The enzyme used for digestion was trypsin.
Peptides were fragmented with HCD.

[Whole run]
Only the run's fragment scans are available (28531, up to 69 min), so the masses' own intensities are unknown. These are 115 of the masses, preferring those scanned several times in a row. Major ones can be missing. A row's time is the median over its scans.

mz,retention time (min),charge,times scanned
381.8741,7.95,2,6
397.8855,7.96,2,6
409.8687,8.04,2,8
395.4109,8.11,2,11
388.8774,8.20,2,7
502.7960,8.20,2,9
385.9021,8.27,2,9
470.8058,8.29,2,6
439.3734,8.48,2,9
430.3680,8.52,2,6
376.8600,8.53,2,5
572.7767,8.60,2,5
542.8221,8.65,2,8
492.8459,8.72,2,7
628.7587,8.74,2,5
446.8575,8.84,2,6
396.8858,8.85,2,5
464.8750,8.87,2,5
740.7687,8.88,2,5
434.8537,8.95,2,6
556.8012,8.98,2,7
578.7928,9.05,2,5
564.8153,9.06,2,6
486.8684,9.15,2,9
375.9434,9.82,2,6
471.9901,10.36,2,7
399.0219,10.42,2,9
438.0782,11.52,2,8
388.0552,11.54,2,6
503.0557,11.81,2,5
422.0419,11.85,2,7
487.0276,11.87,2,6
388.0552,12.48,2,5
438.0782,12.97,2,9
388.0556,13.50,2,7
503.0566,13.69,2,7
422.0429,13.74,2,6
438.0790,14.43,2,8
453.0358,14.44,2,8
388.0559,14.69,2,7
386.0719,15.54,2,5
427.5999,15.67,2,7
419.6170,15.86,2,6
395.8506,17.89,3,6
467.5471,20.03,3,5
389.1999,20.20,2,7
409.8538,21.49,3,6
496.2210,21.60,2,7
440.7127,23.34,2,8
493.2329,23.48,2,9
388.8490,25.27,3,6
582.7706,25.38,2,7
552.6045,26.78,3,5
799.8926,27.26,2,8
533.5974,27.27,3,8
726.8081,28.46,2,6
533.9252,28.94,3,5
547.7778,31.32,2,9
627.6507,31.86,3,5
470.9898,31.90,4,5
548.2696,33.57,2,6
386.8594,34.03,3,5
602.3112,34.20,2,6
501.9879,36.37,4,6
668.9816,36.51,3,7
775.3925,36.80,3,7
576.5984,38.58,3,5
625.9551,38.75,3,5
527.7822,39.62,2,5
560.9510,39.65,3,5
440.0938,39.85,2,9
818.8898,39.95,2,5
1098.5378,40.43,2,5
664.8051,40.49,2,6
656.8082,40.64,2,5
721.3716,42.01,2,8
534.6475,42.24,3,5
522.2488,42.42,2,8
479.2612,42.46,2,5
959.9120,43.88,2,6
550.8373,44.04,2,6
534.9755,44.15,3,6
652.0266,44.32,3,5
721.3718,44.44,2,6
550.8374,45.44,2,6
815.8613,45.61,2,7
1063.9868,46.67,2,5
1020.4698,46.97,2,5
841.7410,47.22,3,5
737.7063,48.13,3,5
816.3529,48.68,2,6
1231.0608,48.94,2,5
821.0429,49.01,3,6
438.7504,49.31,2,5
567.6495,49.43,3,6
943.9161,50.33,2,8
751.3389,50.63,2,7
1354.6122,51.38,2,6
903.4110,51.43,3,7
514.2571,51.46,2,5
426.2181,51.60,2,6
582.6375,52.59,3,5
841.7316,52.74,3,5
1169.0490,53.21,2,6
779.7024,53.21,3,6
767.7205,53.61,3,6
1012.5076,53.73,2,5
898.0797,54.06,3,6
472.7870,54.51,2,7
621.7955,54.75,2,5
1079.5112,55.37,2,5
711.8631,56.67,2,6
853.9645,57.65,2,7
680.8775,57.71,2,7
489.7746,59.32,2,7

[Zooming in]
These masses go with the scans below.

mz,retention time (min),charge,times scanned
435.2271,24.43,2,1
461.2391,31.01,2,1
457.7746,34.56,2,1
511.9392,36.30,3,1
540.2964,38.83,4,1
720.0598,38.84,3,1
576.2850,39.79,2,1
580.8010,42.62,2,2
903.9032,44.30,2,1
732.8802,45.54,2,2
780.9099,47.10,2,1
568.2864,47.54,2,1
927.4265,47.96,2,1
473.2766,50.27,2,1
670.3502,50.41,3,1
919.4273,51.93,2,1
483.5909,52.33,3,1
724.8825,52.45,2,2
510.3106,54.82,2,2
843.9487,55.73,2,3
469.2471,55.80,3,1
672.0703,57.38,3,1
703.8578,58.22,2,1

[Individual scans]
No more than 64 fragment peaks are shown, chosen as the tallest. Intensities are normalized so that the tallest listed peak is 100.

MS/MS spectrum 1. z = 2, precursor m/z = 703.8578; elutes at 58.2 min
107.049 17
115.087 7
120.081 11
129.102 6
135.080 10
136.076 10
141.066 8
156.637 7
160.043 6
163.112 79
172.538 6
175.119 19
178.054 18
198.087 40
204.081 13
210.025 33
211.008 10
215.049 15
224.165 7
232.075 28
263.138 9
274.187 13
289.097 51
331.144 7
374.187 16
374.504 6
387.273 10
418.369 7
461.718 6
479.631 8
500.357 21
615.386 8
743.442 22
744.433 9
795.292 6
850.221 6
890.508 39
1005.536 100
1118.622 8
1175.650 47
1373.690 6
Peptide matches: {"AC(cam)GLN(deam)FQDLIVR": "99%"}
Fragment matches: y1 175.119 | y2 274.187 | y3 387.273 | y4 500.357 | y5 615.386 | y6 743.442 | y7 890.508 | y8 1005.536 | y9 1118.622 | y10 1175.650 | b2 232.075 | b3 289.097 | a2 204.081 | int C(cam)GL 331.144 | imm. F 120.081

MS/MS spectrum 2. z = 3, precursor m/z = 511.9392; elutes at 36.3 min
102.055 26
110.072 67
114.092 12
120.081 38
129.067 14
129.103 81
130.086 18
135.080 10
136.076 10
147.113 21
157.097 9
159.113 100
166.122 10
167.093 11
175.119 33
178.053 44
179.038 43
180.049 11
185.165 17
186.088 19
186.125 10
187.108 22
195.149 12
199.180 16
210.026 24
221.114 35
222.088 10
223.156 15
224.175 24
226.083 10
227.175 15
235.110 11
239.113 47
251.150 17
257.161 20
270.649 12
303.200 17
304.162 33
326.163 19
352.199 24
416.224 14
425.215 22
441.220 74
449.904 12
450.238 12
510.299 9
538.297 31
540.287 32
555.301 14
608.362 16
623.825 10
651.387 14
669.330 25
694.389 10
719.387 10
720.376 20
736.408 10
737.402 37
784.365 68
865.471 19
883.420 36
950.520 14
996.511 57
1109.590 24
Peptide matches: {"SVTHILVDEVHER": "99%"}
Fragment matches: y1 175.119 | y2 304.162 | y3 441.220 | y3^2 221.114 | y4 540.287 | y4^2 270.649 | y5 669.330 | y6 784.365 | y7 883.420 | y8 996.511 | y9 1109.590 | y9^2 555.301 | y10^2 623.825 | y10^3 416.224 | y11^3 449.904 | b2 187.108 | b4 425.215 | b5 538.297 | b6 651.387 | b8 865.471 | y5-18^2 326.163 | a2 159.113 | int IL-28 199.180 | int HI-28 223.156 | int IL 227.175 | int TH 239.113 | int HI 251.150 | int THI 352.199 | imm. E 102.055 | imm. H 110.072 | y11^3 iso1 450.238

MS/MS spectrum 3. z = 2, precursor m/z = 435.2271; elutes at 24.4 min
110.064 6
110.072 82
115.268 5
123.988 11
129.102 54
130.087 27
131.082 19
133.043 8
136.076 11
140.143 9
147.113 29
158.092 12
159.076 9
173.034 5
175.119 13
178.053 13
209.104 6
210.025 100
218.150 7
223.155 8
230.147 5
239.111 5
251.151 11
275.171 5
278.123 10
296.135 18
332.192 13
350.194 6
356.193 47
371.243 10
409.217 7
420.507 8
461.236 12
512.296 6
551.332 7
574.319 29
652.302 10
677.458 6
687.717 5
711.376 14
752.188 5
Peptide matches: {"SAHLEGGAK": "99%"}
Fragment matches: y1 147.113 | y2 218.150 | y3 275.171 | y4 332.192 | y5 461.236 | y6 574.319 | y7 711.376 | y7^2 356.193 | b2 159.076 | b3 296.135 | b4 409.217 | b7 652.302 | y1-18 129.102 | y1-17 130.087 | b3-18 278.123 | a2 131.082 | int AH 209.104 | int HL-28 223.155 | int HL 251.151 | imm. H 110.072

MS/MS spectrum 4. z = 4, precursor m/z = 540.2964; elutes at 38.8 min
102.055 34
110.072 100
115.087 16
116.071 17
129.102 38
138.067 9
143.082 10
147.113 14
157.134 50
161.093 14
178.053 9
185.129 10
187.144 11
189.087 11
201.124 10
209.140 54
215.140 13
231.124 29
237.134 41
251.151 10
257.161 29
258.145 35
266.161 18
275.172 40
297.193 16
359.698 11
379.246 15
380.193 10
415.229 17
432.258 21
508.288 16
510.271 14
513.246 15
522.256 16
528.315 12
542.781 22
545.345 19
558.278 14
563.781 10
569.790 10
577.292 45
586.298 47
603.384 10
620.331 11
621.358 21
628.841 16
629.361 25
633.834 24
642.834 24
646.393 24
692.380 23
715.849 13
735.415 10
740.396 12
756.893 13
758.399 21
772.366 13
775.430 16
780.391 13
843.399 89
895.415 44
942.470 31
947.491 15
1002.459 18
Peptide matches: {"KHLEINPDHSIVETLR(cit)QK": "90%"}
Fragment matches: y1 147.113 | y2 275.172 | y3 432.258 | y4 545.345 | y5 646.393 | y6 775.430 | b2 266.161 | b3 379.246 | b4 508.288 | b6 735.415 | b8 947.491 | b9^2 542.781 | b10^2 586.298 | b11^2 642.834 | b12^2 692.380 | b13^2 756.893 | y1-18 129.102 | y2-18 257.161 | y2-17 258.145 | y3-17 415.229 | y4-17 528.315 | y5-17 629.361 | y6-17 758.399 | b6-17^2 359.698 | b10-18^2 577.292 | b11-18^2 633.834 | int TL-28 187.144 | int SI 201.124 | int TL 215.140 | int HL 251.151 | int HLE 380.193 | imm. E 102.055 | imm. H 110.072

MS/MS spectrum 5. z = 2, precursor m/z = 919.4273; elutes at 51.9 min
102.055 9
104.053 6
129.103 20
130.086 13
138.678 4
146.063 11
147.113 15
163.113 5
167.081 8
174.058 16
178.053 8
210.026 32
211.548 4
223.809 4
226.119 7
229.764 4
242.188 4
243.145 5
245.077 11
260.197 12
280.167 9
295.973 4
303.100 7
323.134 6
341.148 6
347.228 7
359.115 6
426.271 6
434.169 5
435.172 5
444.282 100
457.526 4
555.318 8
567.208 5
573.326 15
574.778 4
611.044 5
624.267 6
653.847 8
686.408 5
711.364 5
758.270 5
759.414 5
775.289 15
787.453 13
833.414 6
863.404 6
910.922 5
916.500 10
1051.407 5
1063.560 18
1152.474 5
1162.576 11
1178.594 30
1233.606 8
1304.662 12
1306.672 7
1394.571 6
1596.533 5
Peptide matches: {"(ac)-MEDNKDFETLEPSLK": "99%"}
Fragment matches: y1 147.113 | y2 260.197 | y3 347.228 | y4 444.282 | y5 573.326 | y6 686.408 | y7 787.453 | y8 916.500 | y9 1063.560 | y10 1178.594 | y11 1306.672 | y11^2 653.847 | b1 174.058 | b2 303.100 | b6 775.289 | b8 1051.407 | b11 1394.571 | y1-18 129.103 | y1-17 130.086 | y2-18 242.188 | y4-18 426.271 | y5-18 555.318 | b6-17 758.270 | b10-18^2 624.267 | a1 146.063 | parent-17^2 910.922 | int NK 243.145 | int ED 245.077 | imm. E 102.055 | imm. M 104.053

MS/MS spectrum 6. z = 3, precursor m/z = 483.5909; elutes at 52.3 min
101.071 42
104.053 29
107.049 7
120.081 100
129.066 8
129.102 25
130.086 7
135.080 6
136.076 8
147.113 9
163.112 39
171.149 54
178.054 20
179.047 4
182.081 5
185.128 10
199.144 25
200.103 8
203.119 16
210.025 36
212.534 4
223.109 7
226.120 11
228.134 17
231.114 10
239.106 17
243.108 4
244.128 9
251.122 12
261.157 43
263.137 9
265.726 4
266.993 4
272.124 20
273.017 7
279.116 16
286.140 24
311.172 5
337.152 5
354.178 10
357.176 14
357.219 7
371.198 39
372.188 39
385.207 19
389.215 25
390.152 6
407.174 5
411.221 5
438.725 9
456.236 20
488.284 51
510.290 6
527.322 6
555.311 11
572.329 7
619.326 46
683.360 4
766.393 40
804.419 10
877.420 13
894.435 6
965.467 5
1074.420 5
Peptide matches: {"VVGDLAQFMVQNK": "99%"}
Fragment matches: y1 147.113 | y2 261.157 | y3 389.215 | y4 488.284 | y5 619.326 | y6 766.393 | b2 199.144 | b6 555.311 | y1-18 129.102 | y1-17 130.086 | y2-17 244.128 | y3-17 372.188 | y7-17 877.420 | a2 171.149 | a6 527.322 | int LA 185.128 | int AQ 200.103 | int VQ 228.134 | int QN 243.108 | int FM-28 251.122 | int VGD 272.124 | int FM 279.116 | int GDL 286.140 | int GDLA 357.176 | int VGDL 385.207 | int QFM 407.174 | imm. Q 101.071 | imm. M 104.053 | imm. F 120.081

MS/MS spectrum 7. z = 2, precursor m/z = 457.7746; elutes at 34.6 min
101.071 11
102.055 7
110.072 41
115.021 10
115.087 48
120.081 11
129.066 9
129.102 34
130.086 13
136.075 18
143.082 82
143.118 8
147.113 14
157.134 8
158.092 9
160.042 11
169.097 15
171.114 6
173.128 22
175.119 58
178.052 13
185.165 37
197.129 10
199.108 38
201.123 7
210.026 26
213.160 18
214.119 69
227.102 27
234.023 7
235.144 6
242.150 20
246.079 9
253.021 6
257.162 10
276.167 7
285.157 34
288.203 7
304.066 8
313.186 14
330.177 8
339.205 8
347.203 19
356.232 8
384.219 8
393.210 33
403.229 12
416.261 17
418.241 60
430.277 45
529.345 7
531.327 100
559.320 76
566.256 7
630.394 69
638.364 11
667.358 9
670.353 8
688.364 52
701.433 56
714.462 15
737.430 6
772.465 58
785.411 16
Peptide matches: {"AAAAVLAATR": "99%"}
Fragment matches: y1 175.119 | y2 276.167 | y3 347.203 | y4 418.241 | y5 531.327 | y6 630.394 | y7 701.433 | y8 772.465 | b2 143.082 | b3 214.119 | b4 285.157 | y1-17 158.092 | y3-17 330.177 | y5-18^2 257.162 | a2 115.087 | int AV-28 143.118 | int AV 171.114 | int VL-28 185.165 | int VL 213.160 | int AAV 242.150 | int AAAV 313.186

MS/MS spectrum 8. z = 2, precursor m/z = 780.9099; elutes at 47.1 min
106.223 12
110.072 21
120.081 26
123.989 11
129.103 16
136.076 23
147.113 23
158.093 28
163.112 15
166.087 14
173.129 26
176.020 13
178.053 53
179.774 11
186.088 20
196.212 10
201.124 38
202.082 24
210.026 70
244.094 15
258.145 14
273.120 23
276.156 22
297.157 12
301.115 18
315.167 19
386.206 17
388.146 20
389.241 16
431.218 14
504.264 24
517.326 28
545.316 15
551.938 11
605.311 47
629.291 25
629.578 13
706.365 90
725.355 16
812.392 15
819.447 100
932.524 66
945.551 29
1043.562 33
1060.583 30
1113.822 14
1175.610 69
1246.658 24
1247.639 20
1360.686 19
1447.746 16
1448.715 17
Peptide matches: {"ISNADQLLTTDIEK": "99%"}
Fragment matches: y1 147.113 | y2 276.156 | y3 389.241 | y4 504.264 | y5 605.311 | y6 706.365 | y7 819.447 | y8 932.524 | y9 1060.583 | y10 1175.610 | y11 1246.658 | y12 1360.686 | y13 1447.746 | b2 201.124 | b3 315.167 | b4 386.206 | b6 629.291 | y1-18 129.103 | y2-18 258.145 | y9-17 1043.562 | b3-18 297.157 | b7-17 725.355 | a2 173.129 | int NA-28 158.093 | int NA 186.088 | int SN 202.082 | int DQ 244.094 | int SNA 273.120 | int NAD 301.115 | int SNAD 388.146

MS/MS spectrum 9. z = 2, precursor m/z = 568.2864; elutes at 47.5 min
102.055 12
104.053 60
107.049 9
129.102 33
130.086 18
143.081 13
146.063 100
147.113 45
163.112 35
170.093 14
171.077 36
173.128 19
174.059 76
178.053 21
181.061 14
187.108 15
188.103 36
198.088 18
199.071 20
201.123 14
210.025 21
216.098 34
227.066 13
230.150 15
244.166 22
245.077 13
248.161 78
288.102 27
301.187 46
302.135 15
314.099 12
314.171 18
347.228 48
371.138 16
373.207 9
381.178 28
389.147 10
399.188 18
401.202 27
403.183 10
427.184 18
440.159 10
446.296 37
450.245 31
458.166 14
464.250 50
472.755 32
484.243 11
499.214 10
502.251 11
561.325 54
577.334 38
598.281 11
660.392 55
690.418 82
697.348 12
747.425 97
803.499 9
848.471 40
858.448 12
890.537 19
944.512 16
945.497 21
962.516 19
Peptide matches: {"(ac)-MNTSVDVVTK": "99%"}
Fragment matches: y1 147.113 | y2 248.161 | y3 347.228 | y4 446.296 | y5 561.325 | y6 660.392 | y7 747.425 | y8 848.471 | y9 962.516 | b1 174.059 | b2 288.102 | b3 389.147 | y1-18 129.102 | y1-17 130.086 | y2-18 230.150 | y9-18 944.512 | y9-17 945.497 | y9-18^2 472.755 | b3-18 371.138 | b4-18 458.166 | a1 146.063 | int VT-28 173.128 | int SV 187.108 | int NT-28 188.103 | int NT-18 198.088 | int VT 201.123 | int NT 216.098 | int SVD 302.135 | int VDV 314.171 | int SVDV 401.202 | int TSVD 403.183 | imm. M 104.053

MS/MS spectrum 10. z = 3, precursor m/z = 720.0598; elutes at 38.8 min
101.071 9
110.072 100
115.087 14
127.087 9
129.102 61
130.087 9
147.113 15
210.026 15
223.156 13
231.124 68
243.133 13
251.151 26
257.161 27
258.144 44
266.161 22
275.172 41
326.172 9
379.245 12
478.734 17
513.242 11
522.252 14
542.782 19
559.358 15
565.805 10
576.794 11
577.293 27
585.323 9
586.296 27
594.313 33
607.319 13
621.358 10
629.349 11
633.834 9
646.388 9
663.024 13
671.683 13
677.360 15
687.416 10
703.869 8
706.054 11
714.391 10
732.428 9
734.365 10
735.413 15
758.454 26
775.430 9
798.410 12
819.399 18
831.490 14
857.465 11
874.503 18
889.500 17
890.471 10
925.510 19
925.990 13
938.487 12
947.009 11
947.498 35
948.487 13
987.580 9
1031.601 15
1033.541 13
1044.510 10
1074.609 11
The same neutral mass as scan 4, at another charge and at about the same time. The peaks in common include that scan's b6, b8, b9^2, b10^2, y1, y2, y5 and y6.
Peptide matches: {"KHLEINPDHSIVETLR(cit)QK": "90%"}
Fragment matches: y1 147.113 | y2 275.172 | y5 646.388 | y6 775.430 | y7 874.503 | y8 987.580 | y9 1074.609 | y15^2 890.471 | y16^2 947.009 | y17^3 677.360 | b2 266.161 | b3 379.245 | b6 735.413 | b8 947.498 | b9^2 542.782 | b10^2 586.296 | y1-18 129.102 | y1-17 130.087 | y2-18 257.161 | y2-17 258.144 | y7-17 857.465 | y12-17^2 703.869 | y16-17^2 938.487 | b10-18^2 577.293 | b11-18^2 633.834 | b14-18^2 798.410 | parent-17^3 714.391 | int HL-28 223.156 | int LE 243.133 | int HL 251.151 | imm. Q 101.071 | imm. H 110.072

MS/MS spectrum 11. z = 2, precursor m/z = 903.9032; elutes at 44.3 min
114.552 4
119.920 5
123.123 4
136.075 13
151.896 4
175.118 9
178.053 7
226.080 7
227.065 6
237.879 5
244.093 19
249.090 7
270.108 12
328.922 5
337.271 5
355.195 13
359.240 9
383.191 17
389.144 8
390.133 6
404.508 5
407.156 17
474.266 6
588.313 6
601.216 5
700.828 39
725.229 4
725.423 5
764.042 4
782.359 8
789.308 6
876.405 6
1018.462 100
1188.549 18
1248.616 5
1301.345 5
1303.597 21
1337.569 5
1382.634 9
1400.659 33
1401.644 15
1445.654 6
Peptide matches: {"QDYPN(deam)GIPEC(cam)GTDALR": "99%"}
Fragment matches: y1 175.118 | y3 359.240 | y4 474.266 | y9 1018.462 | y12 1303.597 | y13 1400.659 | y13^2 700.828 | y14^2 782.359 | b2 244.093 | b3 407.156 | y13-18 1382.634 | b2-18 226.080 | b2-17 227.065 | b3-18 389.144 | b3-17 390.133 | int PN(deam)G 270.108 | int PN(deam)GI 383.191 | imm. Y 136.075

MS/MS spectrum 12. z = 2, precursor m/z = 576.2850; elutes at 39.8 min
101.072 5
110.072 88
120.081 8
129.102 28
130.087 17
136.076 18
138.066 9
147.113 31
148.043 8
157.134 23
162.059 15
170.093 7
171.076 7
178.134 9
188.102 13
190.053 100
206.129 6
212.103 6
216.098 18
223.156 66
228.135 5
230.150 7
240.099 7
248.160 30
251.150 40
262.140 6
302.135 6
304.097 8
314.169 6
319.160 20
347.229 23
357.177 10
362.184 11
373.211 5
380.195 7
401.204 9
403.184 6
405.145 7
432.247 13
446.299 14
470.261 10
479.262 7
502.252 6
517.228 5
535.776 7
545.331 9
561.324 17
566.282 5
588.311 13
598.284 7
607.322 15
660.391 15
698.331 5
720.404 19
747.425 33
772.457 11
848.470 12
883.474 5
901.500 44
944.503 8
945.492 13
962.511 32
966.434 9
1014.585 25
Against scan 9, the neutral mass is about 16.00 Da heavier. Recurring here: that scan's y2, y3, y4, y5, y6, y7, y8 and y9. Moved by the same mass: that scan's b1 to 190.053, b2 to 304.097, b3 to 405.145.
Peptide matches: {"(ac)-M(ox)NTSVDVVTK": "99%"}
Fragment matches: y1 147.113 | y2 248.160 | y3 347.229 | y4 446.299 | y5 561.324 | y6 660.391 | y7 747.425 | y8 848.470 | y9 962.511 | b1 190.053 | b2 304.097 | b3 405.145 | y1-18 129.102 | y1-17 130.087 | y2-18 230.150 | y9-18 944.503 | y9-17 945.492 | b2-64 240.099 | a1 162.059 | int SVD 302.135 | int VDV 314.169 | int SVDV 401.204 | int TSVD 403.184
Likely interfering peptide: HIEVQLLGDK/2 at m/z 576.33, with b2 251.150 | y2 262.140 | y3 319.160 | b3 380.195 | y4 432.247 | b4 479.262 | y5 545.331 | b5 607.322 | b6 720.404 | y7 772.457 | y8 901.500 | y9 1014.585

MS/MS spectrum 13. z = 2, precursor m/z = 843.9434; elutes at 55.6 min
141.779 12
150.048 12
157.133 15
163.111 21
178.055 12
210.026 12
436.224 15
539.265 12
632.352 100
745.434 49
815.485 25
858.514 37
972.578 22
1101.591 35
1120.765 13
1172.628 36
Peptide matches: {"ALSNEANELLPVFNR": "90%"}
Fragment matches: y3 436.224 | y5 632.352 | y6 745.434 | y7 858.514 | y9 1101.591 | y10 1172.628 | a2 157.133

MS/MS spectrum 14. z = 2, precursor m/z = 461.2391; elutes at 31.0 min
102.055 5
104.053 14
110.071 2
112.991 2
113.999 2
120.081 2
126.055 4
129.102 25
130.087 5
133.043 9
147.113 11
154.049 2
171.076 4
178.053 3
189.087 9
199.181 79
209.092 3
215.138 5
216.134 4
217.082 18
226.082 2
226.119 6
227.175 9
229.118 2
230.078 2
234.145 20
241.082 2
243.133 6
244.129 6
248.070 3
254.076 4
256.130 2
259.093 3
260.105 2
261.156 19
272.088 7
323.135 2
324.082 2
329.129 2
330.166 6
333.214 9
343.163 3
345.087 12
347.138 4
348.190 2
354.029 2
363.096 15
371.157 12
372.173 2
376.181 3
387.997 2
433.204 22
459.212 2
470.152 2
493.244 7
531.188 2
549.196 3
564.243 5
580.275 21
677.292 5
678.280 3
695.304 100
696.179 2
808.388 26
Peptide matches: {"LIDSC(cam)VSK": "99%"}
Fragment matches: y1 147.113 | y2 234.145 | y3 333.214 | y4 493.244 | y5 580.275 | y6 695.304 | y7 808.388 | b2 227.175 | y1-18 129.102 | y1-17 130.087 | y2-18 216.134 | y6-18 677.292 | y6-17 678.280 | a2 199.181 | int ID 229.118 | int SC(cam) 248.070 | int C(cam)V 260.105 | int SC(cam)V-18 329.129 | int DSC(cam)-18 345.087 | int SC(cam)V 347.138 | int DSC(cam) 363.096 | imm. C(cam) 133.043

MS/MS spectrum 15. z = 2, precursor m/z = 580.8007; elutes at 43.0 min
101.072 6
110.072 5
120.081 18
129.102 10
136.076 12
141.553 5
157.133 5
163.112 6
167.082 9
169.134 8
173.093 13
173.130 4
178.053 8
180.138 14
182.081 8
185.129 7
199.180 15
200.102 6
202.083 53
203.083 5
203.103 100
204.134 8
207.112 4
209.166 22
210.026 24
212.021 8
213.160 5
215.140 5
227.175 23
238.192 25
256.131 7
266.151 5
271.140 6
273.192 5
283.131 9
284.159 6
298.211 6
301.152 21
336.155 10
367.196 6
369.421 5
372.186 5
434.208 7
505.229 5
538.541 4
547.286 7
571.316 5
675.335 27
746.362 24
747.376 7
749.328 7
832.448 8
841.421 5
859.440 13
Peptide matches: {"LAAQYQPSVPS": "98%"}
Fragment matches: y2 203.103 | b2 185.129 | b5 547.286 | b6 675.335 | b8 859.440 | y3-18 284.159 | b4-17 367.196 | b8-18 841.421 | a2 157.133 | int AAQ 271.140 | imm. Q 101.072 | imm. Y 136.076

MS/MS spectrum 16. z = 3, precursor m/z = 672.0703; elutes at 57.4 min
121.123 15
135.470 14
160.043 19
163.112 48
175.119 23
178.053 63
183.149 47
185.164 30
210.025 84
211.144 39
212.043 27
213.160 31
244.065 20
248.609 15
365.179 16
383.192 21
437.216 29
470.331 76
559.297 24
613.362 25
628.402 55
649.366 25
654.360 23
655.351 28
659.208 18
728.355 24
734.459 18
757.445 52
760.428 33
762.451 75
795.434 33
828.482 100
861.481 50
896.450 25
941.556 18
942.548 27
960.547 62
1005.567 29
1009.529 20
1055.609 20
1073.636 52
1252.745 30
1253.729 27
Peptide matches: {"VLIGEHLPTLLAESAPLIK": "75%", "VIIGEHLPTLLAESAPLIK": "25%"}
The I/L forms fit the peaks equally well.
Fragment matches, assuming the first: y4 470.331 | y6 628.402 | y7 757.445 | y8 828.482 | y12 1252.745 | b2 213.160 | b6 649.366 | b7 762.451 | b9 960.547 | b10 1073.636 | b9-18 942.548 | a2 185.164 | a7 734.459 | int LP-28 183.149 | int LP 211.144 | int IGEH 437.216

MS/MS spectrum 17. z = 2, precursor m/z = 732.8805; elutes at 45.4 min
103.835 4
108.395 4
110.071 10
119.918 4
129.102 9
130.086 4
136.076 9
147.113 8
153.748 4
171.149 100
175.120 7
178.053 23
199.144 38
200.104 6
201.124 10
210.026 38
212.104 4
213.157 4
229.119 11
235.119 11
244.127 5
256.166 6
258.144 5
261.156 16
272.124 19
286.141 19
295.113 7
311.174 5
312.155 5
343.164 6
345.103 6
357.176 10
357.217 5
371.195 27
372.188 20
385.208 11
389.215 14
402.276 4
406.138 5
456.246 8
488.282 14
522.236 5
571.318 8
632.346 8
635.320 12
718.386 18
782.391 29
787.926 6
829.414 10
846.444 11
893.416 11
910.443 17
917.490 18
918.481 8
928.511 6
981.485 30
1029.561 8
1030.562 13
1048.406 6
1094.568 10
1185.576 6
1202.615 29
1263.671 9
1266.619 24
Against scan 6, the neutral mass is about 16.00 Da heavier. The peaks in common include that scan's b2, y1, y2, y3 and y4. Moved by the same mass: that scan's y5 to 635.320, y6 to 782.391.
Peptide matches: {"VVGDLAQFM(ox)VQNK": "99%"}
Fragment matches: y1 147.113 | y2 261.156 | y3 389.215 | y4 488.282 | y5 635.320 | y6 782.391 | y7 910.443 | y8 981.485 | y9 1094.568 | y11 1266.619 | b2 199.144 | b3 256.166 | b4 371.195 | y1-18 129.102 | y1-17 130.086 | y2-17 244.127 | y3-17 372.188 | y5-64 571.318 | y6-64 718.386 | y7-64 846.444 | y7-17 893.416 | y8-64 917.490 | y9-64 1030.562 | y11-64 1202.615 | a2 171.149 | int AQ 200.104 | int DL-28 201.124 | int DL 229.119 | int VGD 272.124 | int GDL 286.141 | int FM(ox) 295.113 | int GDLA 357.176 | int VGDL 385.208 | int QFM(ox)V 522.236

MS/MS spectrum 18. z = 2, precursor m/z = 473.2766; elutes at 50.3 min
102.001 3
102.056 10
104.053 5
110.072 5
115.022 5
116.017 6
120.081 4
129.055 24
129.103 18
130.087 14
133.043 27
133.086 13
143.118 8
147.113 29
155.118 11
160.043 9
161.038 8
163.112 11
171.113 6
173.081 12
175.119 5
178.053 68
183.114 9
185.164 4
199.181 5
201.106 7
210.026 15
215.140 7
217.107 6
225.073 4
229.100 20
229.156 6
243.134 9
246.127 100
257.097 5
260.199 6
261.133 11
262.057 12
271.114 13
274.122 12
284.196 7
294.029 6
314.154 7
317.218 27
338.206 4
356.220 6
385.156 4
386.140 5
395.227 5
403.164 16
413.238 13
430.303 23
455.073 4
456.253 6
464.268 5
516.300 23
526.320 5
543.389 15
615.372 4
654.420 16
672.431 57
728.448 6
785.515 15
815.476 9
Peptide matches: {"C(cam)LEILGIK": "99%"}
Fragment matches: y1 147.113 | y2 260.199 | y3 317.218 | y4 430.303 | y5 543.389 | y6 672.431 | y7 785.515 | b2 274.122 | b3 403.164 | y1-18 129.103 | y1-17 130.087 | y6-18 654.420 | b3-18 385.156 | a1 133.043 | a2 246.127 | parent-18^2 464.268 | int LG-28 143.118 | int LG 171.113 | int LE-28 215.140 | int LE 243.134 | int ILG 284.196 | int LEI-18 338.206 | int LEI 356.220 | int EILG 413.238 | imm. E 102.056

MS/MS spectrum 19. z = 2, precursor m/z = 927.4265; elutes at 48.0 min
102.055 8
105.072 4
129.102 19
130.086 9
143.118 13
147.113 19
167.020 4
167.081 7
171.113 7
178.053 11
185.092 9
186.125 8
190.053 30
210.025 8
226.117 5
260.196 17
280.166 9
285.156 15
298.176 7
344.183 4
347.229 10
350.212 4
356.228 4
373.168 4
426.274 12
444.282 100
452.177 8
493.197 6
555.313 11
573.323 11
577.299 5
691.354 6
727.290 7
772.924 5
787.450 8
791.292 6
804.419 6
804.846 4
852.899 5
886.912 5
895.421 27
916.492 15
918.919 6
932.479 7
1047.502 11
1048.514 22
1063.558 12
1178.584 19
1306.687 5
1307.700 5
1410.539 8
Against scan 5, this peptide measures about 16.00 Da heavier. The peaks in common include scan 5's y3, y4, y5, y7, y8, y9, y10 and y11. Shifted by that mass: scan 5's b1 to 190.053, b6 to 791.292.
Peptide matches: {"(ac)-M(ox)EDNKDFETLEPSLK": "99%"}
Fragment matches: y1 147.113 | y2 260.196 | y3 347.229 | y4 444.282 | y5 573.323 | y7 787.450 | y8 916.492 | y9 1063.558 | y10 1178.584 | y11 1306.687 | b1 190.053 | b6 791.292 | y1-18 129.102 | y1-17 130.086 | y4-18 426.274 | y5-18 555.313 | b6-64 727.290 | parent-64^2 895.421 | parent-17^2 918.919 | int PS-18 167.081 | int PS 185.092 | int PSL-18 280.166 | int PSL 298.176 | int ETL 344.183 | imm. E 102.055 | y11 iso1 1307.700

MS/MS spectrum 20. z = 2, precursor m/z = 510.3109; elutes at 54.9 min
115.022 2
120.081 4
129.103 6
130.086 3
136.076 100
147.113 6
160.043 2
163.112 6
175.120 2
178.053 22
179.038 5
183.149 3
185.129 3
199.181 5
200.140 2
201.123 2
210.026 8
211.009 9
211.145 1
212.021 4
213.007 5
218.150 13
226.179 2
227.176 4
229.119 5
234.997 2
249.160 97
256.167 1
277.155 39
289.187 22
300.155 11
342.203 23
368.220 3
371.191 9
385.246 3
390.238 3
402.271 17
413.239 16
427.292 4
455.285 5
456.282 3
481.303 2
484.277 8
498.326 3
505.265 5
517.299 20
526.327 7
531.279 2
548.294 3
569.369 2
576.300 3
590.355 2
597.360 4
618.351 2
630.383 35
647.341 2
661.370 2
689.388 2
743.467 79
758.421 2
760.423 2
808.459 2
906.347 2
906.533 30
Peptide matches: {"IYLLDLAAK": "99%"}
Fragment matches: y1 147.113 | y2 218.150 | y3 289.187 | y4 402.271 | y5 517.299 | y6 630.383 | y7 743.467 | y8 906.533 | b2 277.155 | b3 390.238 | b5 618.351 | y1-18 129.103 | y1-17 130.086 | y2-18 200.140 | y2-17 201.123 | y4-17 385.246 | a2 249.160 | a5 590.355 | int LA 185.129 | int LL-28 199.181 | int LL 227.176 | int LD 229.119 | int LAA 256.167 | int DLA 300.155 | int LLD 342.203 | int DLAA 371.191 | int LDLA 413.239 | int LLDL 455.285 | int YLLD 505.265 | imm. Y 136.076

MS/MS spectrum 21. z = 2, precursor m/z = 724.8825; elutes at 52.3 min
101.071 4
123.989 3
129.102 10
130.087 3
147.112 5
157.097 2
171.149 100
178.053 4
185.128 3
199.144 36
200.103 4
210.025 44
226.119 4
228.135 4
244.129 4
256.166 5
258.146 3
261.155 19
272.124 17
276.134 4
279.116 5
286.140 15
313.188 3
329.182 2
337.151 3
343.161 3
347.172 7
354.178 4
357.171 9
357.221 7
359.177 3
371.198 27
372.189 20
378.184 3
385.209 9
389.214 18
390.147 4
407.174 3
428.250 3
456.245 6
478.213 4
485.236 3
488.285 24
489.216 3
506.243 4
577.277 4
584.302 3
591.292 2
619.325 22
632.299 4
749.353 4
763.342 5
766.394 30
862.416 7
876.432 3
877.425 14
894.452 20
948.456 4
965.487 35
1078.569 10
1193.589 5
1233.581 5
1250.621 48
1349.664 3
Same neutral mass as scan 6, in a different charge state and at about the same time. Recurring here: that scan's b2, y1, y2, y3, y4, y5 and y6.
Peptide matches: {"VVGDLAQFMVQNK": "99%"}
Fragment matches: y1 147.112 | y2 261.155 | y3 389.214 | y4 488.285 | y5 619.325 | y6 766.394 | y7 894.452 | y8 965.487 | y9 1078.569 | y10 1193.589 | y11 1250.621 | b2 199.144 | b3 256.166 | b4 371.198 | y1-18 129.102 | y1-17 130.087 | y2-17 244.129 | y3-17 372.189 | y6-17 749.353 | y7-17 877.425 | y8-17 948.456 | y11-17 1233.581 | a2 171.149 | int VG 157.097 | int LA 185.128 | int AQ 200.103 | int VQ 228.135 | int VGD 272.124 | int QF 276.134 | int FM 279.116 | int GDL 286.140 | int LAQ 313.188 | int AQF 347.172 | int MVQ 359.177 | int FMV 378.184 | int VGDL 385.209 | int QFM 407.174 | int AQFM 478.213 | int QFMV 506.243 | imm. Q 101.071

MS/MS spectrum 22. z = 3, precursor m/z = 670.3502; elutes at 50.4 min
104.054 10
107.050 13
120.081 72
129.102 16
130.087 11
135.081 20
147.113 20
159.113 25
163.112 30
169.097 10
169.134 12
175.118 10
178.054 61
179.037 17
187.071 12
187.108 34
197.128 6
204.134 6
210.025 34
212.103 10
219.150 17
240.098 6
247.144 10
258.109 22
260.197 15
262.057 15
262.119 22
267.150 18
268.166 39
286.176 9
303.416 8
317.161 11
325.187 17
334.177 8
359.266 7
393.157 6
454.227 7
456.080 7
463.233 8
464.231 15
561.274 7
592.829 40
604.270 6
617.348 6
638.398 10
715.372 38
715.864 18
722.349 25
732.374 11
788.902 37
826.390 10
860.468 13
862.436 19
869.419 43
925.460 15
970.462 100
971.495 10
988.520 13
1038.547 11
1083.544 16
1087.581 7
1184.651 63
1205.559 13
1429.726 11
Peptide matches: {"VSVFFGGMPVQKDEEVLK": "99%"}
Fragment matches: y1 147.113 | y2 260.197 | y3 359.266 | y5 617.348 | y6 732.374 | y7 860.468 | y8 988.520 | y9 1087.581 | y10 1184.651 | y10^2 592.829 | y13 1429.726 | y13^2 715.372 | y14^2 788.902 | y15^2 862.436 | b2 187.108 | b3 286.176 | y1-18 129.102 | y1-17 130.087 | y8-17 971.495 | b2-18 169.097 | b3-18 268.166 | a2 159.113 | int PV-28 169.134 | int PV 197.128 | int VF-28 219.150 | int VF 247.144 | int FGG 262.119 | int PVQ 325.187 | int SVF 334.177 | int FGGM 393.157 | imm. M 104.054 | imm. F 120.081

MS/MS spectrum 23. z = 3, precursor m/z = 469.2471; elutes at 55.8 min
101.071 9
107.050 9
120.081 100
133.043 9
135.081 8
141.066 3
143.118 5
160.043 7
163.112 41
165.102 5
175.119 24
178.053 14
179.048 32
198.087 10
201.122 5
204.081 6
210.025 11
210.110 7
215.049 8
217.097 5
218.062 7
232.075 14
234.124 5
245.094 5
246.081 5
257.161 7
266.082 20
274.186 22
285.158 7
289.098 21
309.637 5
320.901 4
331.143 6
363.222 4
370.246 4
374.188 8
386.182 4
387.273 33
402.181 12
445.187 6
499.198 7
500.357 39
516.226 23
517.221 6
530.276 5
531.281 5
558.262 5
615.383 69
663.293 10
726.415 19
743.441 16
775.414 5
Compared with scan 1, this peptide measures about 0.98 Da lighter. Recurring here: scan 1's b2, b3, y1, y2, y3, y4, y5 and y6.
Peptide matches: {"AC(cam)GLNFQDLIVR": "99%"}
Fragment matches: y1 175.119 | y2 274.186 | y3 387.273 | y4 500.357 | y5 615.383 | y6 743.441 | b2 232.075 | b3 289.098 | b4 402.181 | b5 516.226 | b6 663.293 | y2-17 257.161 | y3-17 370.246 | y6-17 726.415 | y6-18^2 363.222 | b5-17 499.198 | a2 204.081 | a4 374.188 | int C(cam)G 218.062 | int GLN 285.158 | int C(cam)GL 331.143 | int C(cam)GLN 445.187 | imm. Q 101.071 | imm. F 120.081 | imm. C(cam) 133.043

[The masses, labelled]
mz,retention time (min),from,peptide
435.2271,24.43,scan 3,SAHLEGGAK
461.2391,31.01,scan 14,LIDSC(cam)VSK
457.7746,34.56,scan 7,AAAAVLAATR
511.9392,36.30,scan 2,SVTHILVDEVHER
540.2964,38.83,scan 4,KHLEINPDHSIVETLR(cit)QK
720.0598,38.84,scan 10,KHLEINPDHSIVETLR(cit)QK
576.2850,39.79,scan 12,(ac)-M(ox)NTSVDVVTK
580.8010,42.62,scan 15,LAAQYQPSVPS
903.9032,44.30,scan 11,QDYPN(deam)GIPEC(cam)GTDALR
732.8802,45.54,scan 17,VVGDLAQFM(ox)VQNK
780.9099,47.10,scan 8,ISNADQLLTTDIEK
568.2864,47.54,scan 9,(ac)-MNTSVDVVTK
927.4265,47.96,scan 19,(ac)-M(ox)EDNKDFETLEPSLK
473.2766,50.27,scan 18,C(cam)LEILGIK
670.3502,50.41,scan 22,VSVFFGGMPVQKDEEVLK
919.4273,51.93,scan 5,(ac)-MEDNKDFETLEPSLK
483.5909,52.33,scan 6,VVGDLAQFMVQNK
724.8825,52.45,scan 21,VVGDLAQFMVQNK
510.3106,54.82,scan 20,IYLLDLAAK
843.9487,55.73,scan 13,ALSNEANELLPVFNR
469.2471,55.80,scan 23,AC(cam)GLNFQDLIVR
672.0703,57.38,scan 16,VLIGEHLPTLLAESAPLIK (I or L uncertain)
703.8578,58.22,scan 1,AC(cam)GLN(deam)FQDLIVR